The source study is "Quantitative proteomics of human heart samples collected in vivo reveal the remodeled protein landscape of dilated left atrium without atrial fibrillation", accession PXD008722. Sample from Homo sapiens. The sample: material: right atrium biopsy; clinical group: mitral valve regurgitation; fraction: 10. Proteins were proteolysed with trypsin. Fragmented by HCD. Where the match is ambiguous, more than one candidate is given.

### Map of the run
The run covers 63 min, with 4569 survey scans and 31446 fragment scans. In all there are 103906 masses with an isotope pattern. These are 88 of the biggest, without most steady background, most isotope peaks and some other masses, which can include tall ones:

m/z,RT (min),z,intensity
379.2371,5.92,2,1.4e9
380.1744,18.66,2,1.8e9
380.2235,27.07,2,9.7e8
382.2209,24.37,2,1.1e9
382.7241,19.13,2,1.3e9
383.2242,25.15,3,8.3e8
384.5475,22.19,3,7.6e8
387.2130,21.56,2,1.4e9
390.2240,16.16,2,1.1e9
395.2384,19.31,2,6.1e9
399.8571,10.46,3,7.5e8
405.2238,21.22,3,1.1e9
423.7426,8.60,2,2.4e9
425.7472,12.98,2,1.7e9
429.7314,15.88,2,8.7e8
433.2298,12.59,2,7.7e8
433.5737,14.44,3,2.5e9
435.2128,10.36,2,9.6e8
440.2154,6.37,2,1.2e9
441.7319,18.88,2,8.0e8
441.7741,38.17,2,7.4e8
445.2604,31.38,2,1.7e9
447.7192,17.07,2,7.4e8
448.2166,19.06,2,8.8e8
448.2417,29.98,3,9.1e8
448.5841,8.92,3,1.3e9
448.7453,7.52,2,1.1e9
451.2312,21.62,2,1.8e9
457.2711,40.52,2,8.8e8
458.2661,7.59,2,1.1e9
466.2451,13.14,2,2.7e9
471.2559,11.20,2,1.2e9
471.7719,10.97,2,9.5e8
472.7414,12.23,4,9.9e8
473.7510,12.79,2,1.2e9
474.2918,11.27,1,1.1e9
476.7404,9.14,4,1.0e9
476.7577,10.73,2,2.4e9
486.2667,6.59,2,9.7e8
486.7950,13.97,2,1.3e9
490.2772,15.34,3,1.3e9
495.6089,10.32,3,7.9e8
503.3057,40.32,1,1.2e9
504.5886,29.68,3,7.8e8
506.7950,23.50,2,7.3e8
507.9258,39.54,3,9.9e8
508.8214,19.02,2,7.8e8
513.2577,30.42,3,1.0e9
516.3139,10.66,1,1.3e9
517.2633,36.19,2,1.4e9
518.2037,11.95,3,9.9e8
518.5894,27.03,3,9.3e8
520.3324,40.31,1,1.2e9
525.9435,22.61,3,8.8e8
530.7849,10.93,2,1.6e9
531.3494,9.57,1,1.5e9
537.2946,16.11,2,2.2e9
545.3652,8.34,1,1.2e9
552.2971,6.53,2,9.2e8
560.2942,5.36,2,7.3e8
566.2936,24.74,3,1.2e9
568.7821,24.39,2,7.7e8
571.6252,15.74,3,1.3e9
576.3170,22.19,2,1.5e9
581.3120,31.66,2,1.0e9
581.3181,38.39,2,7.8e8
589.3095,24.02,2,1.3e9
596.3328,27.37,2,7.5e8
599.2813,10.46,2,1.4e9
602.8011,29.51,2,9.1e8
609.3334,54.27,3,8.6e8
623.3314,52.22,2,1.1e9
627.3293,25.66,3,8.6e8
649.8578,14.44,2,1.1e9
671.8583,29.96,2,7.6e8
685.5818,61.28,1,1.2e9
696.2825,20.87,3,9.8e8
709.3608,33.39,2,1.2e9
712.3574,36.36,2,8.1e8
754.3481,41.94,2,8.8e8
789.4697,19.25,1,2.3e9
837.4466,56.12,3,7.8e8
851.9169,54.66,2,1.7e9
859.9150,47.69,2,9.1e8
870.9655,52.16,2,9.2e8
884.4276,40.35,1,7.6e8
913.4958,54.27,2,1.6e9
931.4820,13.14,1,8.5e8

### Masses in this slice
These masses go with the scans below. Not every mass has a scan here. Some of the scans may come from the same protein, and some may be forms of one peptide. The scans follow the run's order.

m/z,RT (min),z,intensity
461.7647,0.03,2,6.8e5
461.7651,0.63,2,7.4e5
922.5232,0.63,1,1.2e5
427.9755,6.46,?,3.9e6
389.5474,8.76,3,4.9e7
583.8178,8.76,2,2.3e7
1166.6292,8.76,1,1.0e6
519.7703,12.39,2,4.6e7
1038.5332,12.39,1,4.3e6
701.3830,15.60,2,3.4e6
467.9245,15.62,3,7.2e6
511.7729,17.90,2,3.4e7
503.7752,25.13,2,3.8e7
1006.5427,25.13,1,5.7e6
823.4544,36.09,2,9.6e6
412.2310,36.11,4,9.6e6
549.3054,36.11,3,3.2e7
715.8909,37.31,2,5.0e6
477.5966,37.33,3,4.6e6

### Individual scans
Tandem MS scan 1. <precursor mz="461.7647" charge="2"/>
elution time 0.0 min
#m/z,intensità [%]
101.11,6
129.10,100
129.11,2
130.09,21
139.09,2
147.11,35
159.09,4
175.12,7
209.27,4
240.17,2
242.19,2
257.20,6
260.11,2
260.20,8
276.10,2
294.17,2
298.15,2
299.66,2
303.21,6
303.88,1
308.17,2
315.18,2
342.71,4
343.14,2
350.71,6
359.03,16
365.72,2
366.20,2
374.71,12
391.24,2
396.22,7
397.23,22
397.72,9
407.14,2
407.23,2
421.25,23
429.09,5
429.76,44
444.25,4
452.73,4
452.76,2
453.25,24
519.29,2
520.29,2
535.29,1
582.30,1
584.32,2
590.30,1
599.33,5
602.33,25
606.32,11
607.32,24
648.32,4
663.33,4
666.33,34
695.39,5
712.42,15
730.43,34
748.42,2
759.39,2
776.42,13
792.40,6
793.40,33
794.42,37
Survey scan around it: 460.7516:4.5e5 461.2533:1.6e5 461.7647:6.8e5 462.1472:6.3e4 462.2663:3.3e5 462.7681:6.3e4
ID: KKM(+15.99)QMLK, moderate; KKMQM(+15.99)LK, very weak
Peak identities (best match): a1 at 101.11, y1-H2O at 129.10, y1-NH3 at 130.09, y1 at 147.11, b2-NH3 at 240.17, y2-H2O at 242.19, b2 at 257.20, y2 at 260.20, y6-CH4SO++ at 365.72, y3 at 391.24, y6++ at 397.72, int. M(+15.99)QM at 407.14, precursor-CH4SO++ at 429.76, precursor-NH3++ at 453.25, y4 at 519.29, b5-CH4SO at 599.33, y5-CH4SO at 602.33, b5 at 663.33, y5 at 666.33, b6-CH4SO at 712.42, y6-CH4SO at 730.43, a6 at 748.42, b6-NH3 at 759.39, b6 at 776.42, y6 at 794.42

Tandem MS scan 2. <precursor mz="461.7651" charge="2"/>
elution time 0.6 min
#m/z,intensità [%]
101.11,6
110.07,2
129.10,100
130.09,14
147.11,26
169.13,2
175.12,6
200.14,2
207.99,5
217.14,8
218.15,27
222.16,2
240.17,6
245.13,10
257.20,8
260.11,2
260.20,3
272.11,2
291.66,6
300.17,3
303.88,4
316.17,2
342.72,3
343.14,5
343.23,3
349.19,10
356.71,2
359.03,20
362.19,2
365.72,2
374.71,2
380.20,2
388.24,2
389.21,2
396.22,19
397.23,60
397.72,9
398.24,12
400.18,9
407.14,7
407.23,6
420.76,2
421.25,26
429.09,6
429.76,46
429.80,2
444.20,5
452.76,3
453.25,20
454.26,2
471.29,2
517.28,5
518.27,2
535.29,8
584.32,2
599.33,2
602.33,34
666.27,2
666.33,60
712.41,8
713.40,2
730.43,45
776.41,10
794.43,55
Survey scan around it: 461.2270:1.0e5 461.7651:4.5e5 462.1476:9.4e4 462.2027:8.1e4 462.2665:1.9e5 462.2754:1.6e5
ID: KKMQM(+15.99)LK, very strong
Peak identities: a1 at 101.11, y1-H2O at 129.10, y1-NH3 at 130.09, y1 at 147.11, b2-NH3 at 240.17, b2 at 257.20, y2 at 260.20, y3-CH4SO at 343.23, y6-CH4SO++ at 365.72, b6-NH3++ at 380.20, b3 at 388.24, y6-NH3++ at 389.21, y6++ at 397.72, int. MQM(+15.99) at 407.14, y3 at 407.23, precursor-CH4SO++ at 429.76, precursor-H2O++ at 452.76, precursor-NH3++ at 453.25, y4-CH4SO at 471.29, y4-H2O at 517.28, y4-NH3 at 518.27, y4 at 535.29, b5-CH4SO at 599.33, y5-CH4SO at 602.33, y5 at 666.33, b6-CH4SO at 712.41, y6-CH4SO at 730.43, b6 at 776.41, y6 at 794.43

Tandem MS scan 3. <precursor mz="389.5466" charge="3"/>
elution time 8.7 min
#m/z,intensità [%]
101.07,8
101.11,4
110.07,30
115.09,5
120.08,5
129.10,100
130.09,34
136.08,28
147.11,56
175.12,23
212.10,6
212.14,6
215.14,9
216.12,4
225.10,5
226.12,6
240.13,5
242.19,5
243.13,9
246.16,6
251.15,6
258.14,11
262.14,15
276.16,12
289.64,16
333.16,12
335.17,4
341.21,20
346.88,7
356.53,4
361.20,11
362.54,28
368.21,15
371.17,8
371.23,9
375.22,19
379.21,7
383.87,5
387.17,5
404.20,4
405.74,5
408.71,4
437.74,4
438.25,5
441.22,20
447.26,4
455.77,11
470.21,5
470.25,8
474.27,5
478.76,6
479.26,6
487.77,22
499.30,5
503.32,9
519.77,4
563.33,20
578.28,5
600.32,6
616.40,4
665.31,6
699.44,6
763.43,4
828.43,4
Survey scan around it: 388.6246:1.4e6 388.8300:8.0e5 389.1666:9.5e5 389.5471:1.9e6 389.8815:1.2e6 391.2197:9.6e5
ID: KM(+15.99)QM(+15.99)LKLDK, very strong
Peak identities: Imm-Q at 101.07, a1 at 101.11, y1-H2O at 129.10, y1-NH3 at 130.09, y1 at 147.11, b2-CH4SO at 212.14, y2 at 262.14, precursor-CH4SO+++ at 368.21, y3 at 375.22, precursor-NH3+++ at 383.87, b3-NH3 at 387.17, b3 at 404.20, y7-NH3++ at 437.74, y8-CH4SO++ at 487.77, y4 at 503.32, y8++ at 519.77, b5-CH4SO at 600.32, y5 at 616.40, y6-CH4SO at 699.44, y6 at 763.43

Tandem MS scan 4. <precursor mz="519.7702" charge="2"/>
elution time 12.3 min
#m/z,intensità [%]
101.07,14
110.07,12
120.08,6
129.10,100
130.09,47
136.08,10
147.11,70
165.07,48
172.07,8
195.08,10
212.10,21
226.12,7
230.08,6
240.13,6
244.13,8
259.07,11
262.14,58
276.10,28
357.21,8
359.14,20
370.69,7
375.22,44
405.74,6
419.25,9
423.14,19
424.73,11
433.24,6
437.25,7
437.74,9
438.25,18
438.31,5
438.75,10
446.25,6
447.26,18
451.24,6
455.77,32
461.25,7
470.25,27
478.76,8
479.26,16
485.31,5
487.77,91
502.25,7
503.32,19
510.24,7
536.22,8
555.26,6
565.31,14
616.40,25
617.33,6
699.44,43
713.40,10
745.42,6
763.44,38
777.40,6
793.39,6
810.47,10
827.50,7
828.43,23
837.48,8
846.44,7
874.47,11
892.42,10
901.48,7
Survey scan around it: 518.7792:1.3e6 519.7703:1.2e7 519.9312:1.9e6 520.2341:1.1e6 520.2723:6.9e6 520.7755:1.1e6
Against scan 3, the neutral mass is about 128.09 Da lighter. Shared peaks include that scan's y1, y2, y3, y4, y5 and y6. Moved by the same mass: that scan's b3 to 276.10 (b2 here).
ID: M(+15.99)QM(+15.99)LKLDK, very strong
Peak identities: Imm-Q at 101.07, y1-H2O at 129.10, y1-NH3 at 130.09, y1 at 147.11, b2-CH4SO at 212.10, y2-H2O at 244.13, b2-NH3 at 259.07, y2 at 262.14, b2 at 276.10, y3-H2O at 357.21, b3-CH4SO at 359.14, y3 at 375.22, b3 at 423.14, y7-H2O++ at 437.25, y7-NH3++ at 437.74, y7++ at 446.25, y4-H2O at 485.31, precursor-CH4SO++ at 487.77, y4 at 503.32, b4 at 536.22, y5 at 616.40, y6-CH4SO at 699.44, b6-CH4SO at 713.40, y6-H2O at 745.42, y6 at 763.44, b6 at 777.40, y7-CH4SO at 827.50, b7-CH4SO at 828.43, y7-NH3 at 874.47, b7 at 892.42

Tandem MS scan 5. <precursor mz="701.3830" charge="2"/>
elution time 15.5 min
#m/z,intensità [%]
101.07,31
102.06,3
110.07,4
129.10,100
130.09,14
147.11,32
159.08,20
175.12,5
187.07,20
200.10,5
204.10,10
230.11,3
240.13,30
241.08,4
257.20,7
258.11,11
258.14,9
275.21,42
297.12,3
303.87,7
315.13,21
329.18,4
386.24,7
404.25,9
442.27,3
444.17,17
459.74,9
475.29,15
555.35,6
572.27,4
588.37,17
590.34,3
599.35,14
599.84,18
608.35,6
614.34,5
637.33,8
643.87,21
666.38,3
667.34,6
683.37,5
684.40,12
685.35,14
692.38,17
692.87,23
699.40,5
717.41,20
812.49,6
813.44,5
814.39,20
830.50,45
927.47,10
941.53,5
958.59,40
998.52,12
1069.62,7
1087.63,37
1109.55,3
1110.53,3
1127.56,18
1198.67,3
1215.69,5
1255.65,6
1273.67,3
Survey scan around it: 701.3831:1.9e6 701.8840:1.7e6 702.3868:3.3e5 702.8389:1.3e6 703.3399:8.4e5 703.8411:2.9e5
ID: DAQEKLELAEKK, very strong
Peak identities: Imm-Q at 101.07, Imm-E at 102.06, y1-H2O at 129.10, y1-NH3 at 130.09, y1 at 147.11, a2 at 159.08, b2 at 187.07, int. AQ at 200.10, int. QE-CO at 230.11, int. EK-H2O at 240.13, y2-H2O at 257.20, int. QE at 258.11, int. EK at 258.14, y2 at 275.21, b3-H2O at 297.12, b3 at 315.13, int. AEK at 329.18, y3-H2O at 386.24, y3 at 404.25, int. LAEK at 442.27, b4 at 444.17, y4 at 475.29, b5 at 572.27, y5 at 588.37, y10-H2O++ at 599.35, y10-NH3++ at 599.84, y10++ at 608.35, y11++ at 643.87, b6-H2O at 667.34, b6 at 685.35, precursor-H2O++ at 692.38, precursor-NH3++ at 692.87, y6-H2O at 699.40, y6 at 717.41, y7-H2O at 812.49, b7 at 814.39, y7 at 830.50, b8 at 927.47, y8 at 958.59, b9 at 998.52, y9-H2O at 1069.62, y9 at 1087.63, b10-H2O at 1109.55, b10-NH3 at 1110.53, b10 at 1127.56, y10-NH3 at 1198.67, y10 at 1215.69, b11 at 1255.65

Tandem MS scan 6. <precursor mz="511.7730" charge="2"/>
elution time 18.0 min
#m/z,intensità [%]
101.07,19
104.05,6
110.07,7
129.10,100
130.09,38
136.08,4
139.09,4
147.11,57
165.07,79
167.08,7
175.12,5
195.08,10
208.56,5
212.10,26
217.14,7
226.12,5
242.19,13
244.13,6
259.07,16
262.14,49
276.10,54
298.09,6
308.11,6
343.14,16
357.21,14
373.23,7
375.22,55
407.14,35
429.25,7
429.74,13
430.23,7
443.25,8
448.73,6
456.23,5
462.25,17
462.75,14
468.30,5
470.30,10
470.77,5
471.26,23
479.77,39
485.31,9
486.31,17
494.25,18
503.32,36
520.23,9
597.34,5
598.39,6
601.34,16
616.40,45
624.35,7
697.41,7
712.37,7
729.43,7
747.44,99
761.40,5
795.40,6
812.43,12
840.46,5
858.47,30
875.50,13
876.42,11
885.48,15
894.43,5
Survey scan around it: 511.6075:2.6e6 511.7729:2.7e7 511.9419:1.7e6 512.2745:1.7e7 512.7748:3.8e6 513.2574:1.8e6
Relative to scan 4, the neutral mass is about 15.99 Da lighter. The peaks in common include that scan's b2, y1, y2, y3, y4 and y5. Moved by the same mass: scan 4's b3 to 407.14, b4 to 520.23, b6 to 761.40, b7 to 876.42, y6 to 747.44.
ID: M(+15.99)QMLKLDK, very strong
Peak identities: Imm-Q at 101.07, Imm-M at 104.05, y1-H2O at 129.10, y1-NH3 at 130.09, y1 at 147.11, b2-CH4SO at 212.10, int. LK at 242.19, y2-H2O at 244.13, b2-NH3 at 259.07, y2 at 262.14, b2 at 276.10, b3-CH4SO at 343.14, y3-H2O at 357.21, int. MLK at 373.23, y3 at 375.22, b3 at 407.14, y7-H2O++ at 429.25, y7-NH3++ at 429.74, b4-CH4SO at 456.23, int. LKLD at 470.30, precursor-CH4SO++ at 479.77, y4-H2O at 485.31, int. MLKL at 486.31, y4 at 503.32, b4 at 520.23, y5-H2O at 598.39, y5 at 616.40, b6-CH4SO at 697.41, y6-H2O at 729.43, y6 at 747.44, b6 at 761.40, b7-CH4SO at 812.43, y7-NH3 at 858.47, y7 at 875.50, b7 at 876.42

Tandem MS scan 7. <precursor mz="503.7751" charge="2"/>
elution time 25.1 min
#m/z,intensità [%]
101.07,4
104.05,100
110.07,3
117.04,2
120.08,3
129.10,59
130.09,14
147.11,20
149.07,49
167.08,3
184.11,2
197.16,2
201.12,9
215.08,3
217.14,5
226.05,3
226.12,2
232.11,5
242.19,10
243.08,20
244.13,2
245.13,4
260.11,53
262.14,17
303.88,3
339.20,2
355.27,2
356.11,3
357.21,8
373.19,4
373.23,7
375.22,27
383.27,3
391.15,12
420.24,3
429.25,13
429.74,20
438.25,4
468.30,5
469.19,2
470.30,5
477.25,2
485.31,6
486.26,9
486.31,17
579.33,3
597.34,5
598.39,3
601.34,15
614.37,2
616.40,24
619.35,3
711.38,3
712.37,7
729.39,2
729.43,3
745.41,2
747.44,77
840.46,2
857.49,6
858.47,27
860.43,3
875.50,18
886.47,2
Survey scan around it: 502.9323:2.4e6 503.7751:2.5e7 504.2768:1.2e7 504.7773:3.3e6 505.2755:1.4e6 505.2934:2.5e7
Against scan 6, this peptide measures about 16.00 Da lighter. Shared peaks include that scan's y1, y2, y3, y5, y6 and y7. Shifted by that mass: scan 6's b2 to 260.11, b3 to 391.15, b6 to 745.41, b7 to 860.43.
ID: MQMLKLDK, very strong
Peak identities: Imm-Q at 101.07, Imm-M at 104.05, y1-H2O at 129.10, y1-NH3 at 130.09, y1 at 147.11, int. ML-CO at 217.14, a2 at 232.11, int. LK at 242.19, b2-NH3 at 243.08, y2-H2O at 244.13, int. ML at 245.13, b2 at 260.11, y2 at 262.14, int. LKL at 355.27, y3-H2O at 357.21, int. QML at 373.19, int. MLK at 373.23, y3 at 375.22, b3 at 391.15, y7-H2O++ at 429.25, y7-NH3++ at 429.74, y7++ at 438.25, int. LKLD at 470.30, y4-H2O at 485.31, int. MLKL at 486.31, y5-H2O at 598.39, y5 at 616.40, y6-H2O at 729.43, b6 at 745.41, y6 at 747.44, y7-H2O at 857.49, y7-NH3 at 858.47, b7 at 860.43, y7 at 875.50

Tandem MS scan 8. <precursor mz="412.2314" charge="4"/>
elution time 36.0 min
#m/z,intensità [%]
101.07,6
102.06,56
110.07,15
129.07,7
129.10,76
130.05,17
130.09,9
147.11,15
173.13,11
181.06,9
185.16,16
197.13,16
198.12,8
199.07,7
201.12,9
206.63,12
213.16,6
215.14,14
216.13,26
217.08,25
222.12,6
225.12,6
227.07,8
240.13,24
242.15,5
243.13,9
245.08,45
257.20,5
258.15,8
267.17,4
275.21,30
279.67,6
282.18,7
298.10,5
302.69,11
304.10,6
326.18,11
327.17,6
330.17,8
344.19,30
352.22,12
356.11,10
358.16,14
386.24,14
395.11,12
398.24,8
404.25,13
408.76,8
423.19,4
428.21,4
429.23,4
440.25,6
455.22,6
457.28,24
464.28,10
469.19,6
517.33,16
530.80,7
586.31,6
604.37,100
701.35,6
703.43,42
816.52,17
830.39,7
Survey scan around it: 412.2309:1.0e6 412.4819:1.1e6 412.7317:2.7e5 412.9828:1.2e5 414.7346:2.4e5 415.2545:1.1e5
ID: SKQLEDELVSLQ(+0.98)KK, very strong
Peak identities: Imm-Q at 101.07, Imm-E at 102.06, y1-H2O at 129.10, y1-NH3 at 130.09, y1 at 147.11, int. SL-CO at 173.13, int. LV-CO at 185.16, b2-H2O at 198.12, int. SL at 201.12, int. LV at 213.16, b2 at 216.13, int. ED-CO at 217.08, int. LE-H2O at 225.12, int. ED-H2O at 227.07, int. QL at 242.15, int. LE at 243.13, int. ED at 245.08, y2-H2O at 257.20, int. Q(+0.98)K at 258.15, y2 at 275.21, y5++ at 302.69, b3-H2O at 326.18, b3-NH3 at 327.17, int. SLQ(+0.98) at 330.17, b3 at 344.19, y6++ at 352.22, int. LED at 358.16, y3-H2O at 386.24, y3 at 404.25, y7++ at 408.76, int. ELVS at 429.23, b4-NH3 at 440.25, b4 at 457.28, y8-H2O++ at 464.28, y4 at 517.33, y9++ at 530.80, y5 at 604.37, b6 at 701.35, y6 at 703.43, y7 at 816.52, b7 at 830.39

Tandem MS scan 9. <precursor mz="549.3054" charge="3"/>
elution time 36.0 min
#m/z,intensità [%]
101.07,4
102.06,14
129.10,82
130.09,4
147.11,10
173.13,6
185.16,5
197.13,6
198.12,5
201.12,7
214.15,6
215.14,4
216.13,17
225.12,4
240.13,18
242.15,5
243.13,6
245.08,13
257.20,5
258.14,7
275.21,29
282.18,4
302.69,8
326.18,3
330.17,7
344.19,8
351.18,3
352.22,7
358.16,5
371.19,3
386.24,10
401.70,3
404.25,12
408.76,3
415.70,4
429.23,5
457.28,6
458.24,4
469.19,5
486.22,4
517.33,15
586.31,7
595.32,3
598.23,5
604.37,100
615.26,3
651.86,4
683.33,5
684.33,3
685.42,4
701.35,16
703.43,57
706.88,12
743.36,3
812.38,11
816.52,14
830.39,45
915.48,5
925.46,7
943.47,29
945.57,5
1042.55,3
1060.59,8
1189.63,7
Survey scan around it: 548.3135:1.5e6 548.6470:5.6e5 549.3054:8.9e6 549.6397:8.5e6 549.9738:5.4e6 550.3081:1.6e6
Same neutral mass as scan 8, at another charge and at about the same time. Shared peaks include that scan's y3, y4, y5, y5++, y6, y6++, y7 and y7++.
ID: SKQLEDELVSLQ(+0.98)KK, very strong
Peak identities: Imm-Q at 101.07, Imm-E at 102.06, y1-H2O at 129.10, y1-NH3 at 130.09, y1 at 147.11, int. SL-CO at 173.13, b2-H2O at 198.12, int. SL at 201.12, int. QL-CO at 214.15, int. LE-CO at 215.14, b2 at 216.13, int. LE-H2O at 225.12, int. QL at 242.15, int. LE at 243.13, int. ED at 245.08, y2-H2O at 257.20, int. Q(+0.98)K at 258.14, y2 at 275.21, y5++ at 302.69, b3-H2O at 326.18, int. SLQ(+0.98) at 330.17, b3 at 344.19, b6++ at 351.18, y6++ at 352.22, int. LED at 358.16, int. QLE at 371.19, y3-H2O at 386.24, y3 at 404.25, y7++ at 408.76, b7++ at 415.70, int. ELVS at 429.23, b4 at 457.28, int. QLED at 486.22, y4 at 517.33, y10++ at 595.32, y5 at 604.37, y11++ at 651.86, b6-H2O at 683.33, b6-NH3 at 684.33, y6-H2O at 685.42, b6 at 701.35, y6 at 703.43, y12-H2O++ at 706.88, b7-H2O at 812.38, y7 at 816.52, b7 at 830.39, a8 at 915.48, b8-H2O at 925.46, b8 at 943.47, y8 at 945.57, b9 at 1042.55, y9 at 1060.59, y10 at 1189.63

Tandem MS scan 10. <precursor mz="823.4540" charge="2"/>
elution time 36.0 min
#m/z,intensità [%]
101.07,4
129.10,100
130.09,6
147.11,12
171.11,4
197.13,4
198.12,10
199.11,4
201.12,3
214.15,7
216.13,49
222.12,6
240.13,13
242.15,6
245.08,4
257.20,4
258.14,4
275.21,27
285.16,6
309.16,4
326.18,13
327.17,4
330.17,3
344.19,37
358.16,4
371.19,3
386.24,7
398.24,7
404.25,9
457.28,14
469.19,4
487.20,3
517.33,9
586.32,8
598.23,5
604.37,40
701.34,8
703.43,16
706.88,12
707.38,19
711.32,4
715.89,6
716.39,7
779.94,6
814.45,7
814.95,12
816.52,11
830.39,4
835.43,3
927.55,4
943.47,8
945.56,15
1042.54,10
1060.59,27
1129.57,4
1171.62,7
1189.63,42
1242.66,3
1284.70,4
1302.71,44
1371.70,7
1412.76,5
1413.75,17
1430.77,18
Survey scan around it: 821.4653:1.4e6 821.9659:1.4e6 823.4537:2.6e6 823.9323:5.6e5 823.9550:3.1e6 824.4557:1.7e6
The same neutral mass as scan 9, at another charge and at about the same time. Recurring here: scan 9's y3, y4, y5, y6, y7, y8, y9 and y10.
ID: SKQLEDELVSLQ(+0.98)KK, very strong
Peak identities: Imm-Q at 101.07, y1-H2O at 129.10, y1-NH3 at 130.09, y1 at 147.11, b2-H2O at 198.12, b2-NH3 at 199.11, int. SL at 201.12, int. QL-CO at 214.15, b2 at 216.13, int. QL at 242.15, int. ED at 245.08, y2-H2O at 257.20, int. Q(+0.98)K at 258.14, y2 at 275.21, b3-H2O at 326.18, b3-NH3 at 327.17, int. SLQ(+0.98) at 330.17, b3 at 344.19, int. LED at 358.16, int. QLE at 371.19, y3-H2O at 386.24, y3 at 404.25, b4 at 457.28, int. LEDE at 487.20, y4 at 517.33, b5 at 586.32, y5 at 604.37, b6 at 701.34, y6 at 703.43, y12-H2O++ at 706.88, y12-NH3++ at 707.38, y12++ at 715.89, y12++ isotope at 716.39, y13++ at 779.94, precursor-H2O++ at 814.45, precursor-NH3++ at 814.95, y7 at 816.52, b7 at 830.39, y8-H2O at 927.55, b8 at 943.47, y8 at 945.56, b9 at 1042.54, y9 at 1060.59, b10 at 1129.57, y10-H2O at 1171.62, y10 at 1189.63, b11 at 1242.66, y11-H2O at 1284.70, y11 at 1302.71, b12 at 1371.70, y12-H2O at 1412.76, y12-NH3 at 1413.75, y12 at 1430.77

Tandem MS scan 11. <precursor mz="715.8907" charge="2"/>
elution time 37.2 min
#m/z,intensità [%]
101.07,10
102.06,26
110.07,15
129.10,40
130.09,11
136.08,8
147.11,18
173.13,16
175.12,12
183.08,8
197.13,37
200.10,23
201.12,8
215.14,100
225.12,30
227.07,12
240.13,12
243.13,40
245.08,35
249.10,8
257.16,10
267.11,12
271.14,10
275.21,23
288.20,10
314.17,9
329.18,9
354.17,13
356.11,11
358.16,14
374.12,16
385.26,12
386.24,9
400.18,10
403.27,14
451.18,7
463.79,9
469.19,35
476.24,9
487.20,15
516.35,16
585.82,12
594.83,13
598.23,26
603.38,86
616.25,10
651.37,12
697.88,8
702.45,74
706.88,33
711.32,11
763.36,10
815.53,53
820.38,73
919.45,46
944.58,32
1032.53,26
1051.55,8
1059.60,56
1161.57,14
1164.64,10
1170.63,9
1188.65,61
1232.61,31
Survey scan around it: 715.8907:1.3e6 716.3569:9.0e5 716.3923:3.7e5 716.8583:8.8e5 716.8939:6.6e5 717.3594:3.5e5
ID: Q(+0.98)LEDELVSLQKK, very strong
Peak identities: Imm-Q at 101.07, a1 at 102.06, y1-H2O at 129.10, y1-NH3 at 130.09, y1 at 147.11, int. SL-CO at 173.13, int. SL at 201.12, a2 at 215.14, b2-H2O at 225.12, int. ED-H2O at 227.07, b2 at 243.13, int. ED at 245.08, int. QK at 257.16, y2 at 275.21, int. SLQ at 329.18, b3-H2O at 354.17, int. EDE-H2O at 356.11, int. LED at 358.16, int. EDE at 374.12, y3-H2O at 385.26, y3-NH3 at 386.24, y3 at 403.27, y8-H2O++ at 463.79, b4-H2O at 469.19, b4 at 487.20, y4 at 516.35, y10-H2O++ at 585.82, y10++ at 594.83, b5-H2O at 598.23, y5 at 603.38, b5 at 616.25, y11++ at 651.37, y6 at 702.45, precursor-H2O++ at 706.88, b6-H2O at 711.32, y7 at 815.53, y8 at 944.58, y9 at 1059.60, y10-H2O at 1170.63, y10 at 1188.65

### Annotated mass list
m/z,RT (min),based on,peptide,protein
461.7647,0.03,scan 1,KKM(+15.99)QMLK (site uncertain),TPM1 (or a close relative)
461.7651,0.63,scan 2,KKMQM(+15.99)LK,TPM1 (or a close relative)
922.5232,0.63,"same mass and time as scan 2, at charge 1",KKMQM(+15.99)LK,TPM1 (or a close relative)
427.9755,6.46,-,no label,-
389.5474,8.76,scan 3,KM(+15.99)QM(+15.99)LKLDK,TPM1 (or a close relative)
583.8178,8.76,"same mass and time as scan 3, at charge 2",KM(+15.99)QM(+15.99)LKLDK,TPM1 (or a close relative)
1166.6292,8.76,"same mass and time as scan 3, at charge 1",KM(+15.99)QM(+15.99)LKLDK,TPM1 (or a close relative)
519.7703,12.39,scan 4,M(+15.99)QM(+15.99)LKLDK,TPM1 (or a close relative)
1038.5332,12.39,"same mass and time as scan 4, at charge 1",M(+15.99)QM(+15.99)LKLDK,TPM1 (or a close relative)
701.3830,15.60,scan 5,DAQEKLELAEKK,TPM1 (or a close relative)
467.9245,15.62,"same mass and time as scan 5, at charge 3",DAQEKLELAEKK,TPM1 (or a close relative)
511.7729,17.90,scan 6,M(+15.99)QMLKLDK,TPM1 (or a close relative)
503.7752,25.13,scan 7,MQMLKLDK,TPM1 (or a close relative)
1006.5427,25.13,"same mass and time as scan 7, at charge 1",MQMLKLDK,TPM1 (or a close relative)
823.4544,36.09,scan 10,SKQLEDELVSLQ(+0.98)KK,TPM1
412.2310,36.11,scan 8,SKQLEDELVSLQ(+0.98)KK,TPM1
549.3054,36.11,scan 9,SKQLEDELVSLQ(+0.98)KK,TPM1
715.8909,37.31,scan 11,Q(+0.98)LEDELVSLQKK,TPM1
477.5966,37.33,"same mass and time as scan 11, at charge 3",Q(+0.98)LEDELVSLQKK,TPM1

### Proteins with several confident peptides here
- Scans 1, 2, 3, 4, 5, 6, 7, 8, 9, 10 and 11: 6 peptides of Tropomyosin alpha-1 chain (TPM1, P09493). These scans cover residues 6-15, 36-49 and 66-77 of its 284 residues. 4 of the peptides could also come from a close relative.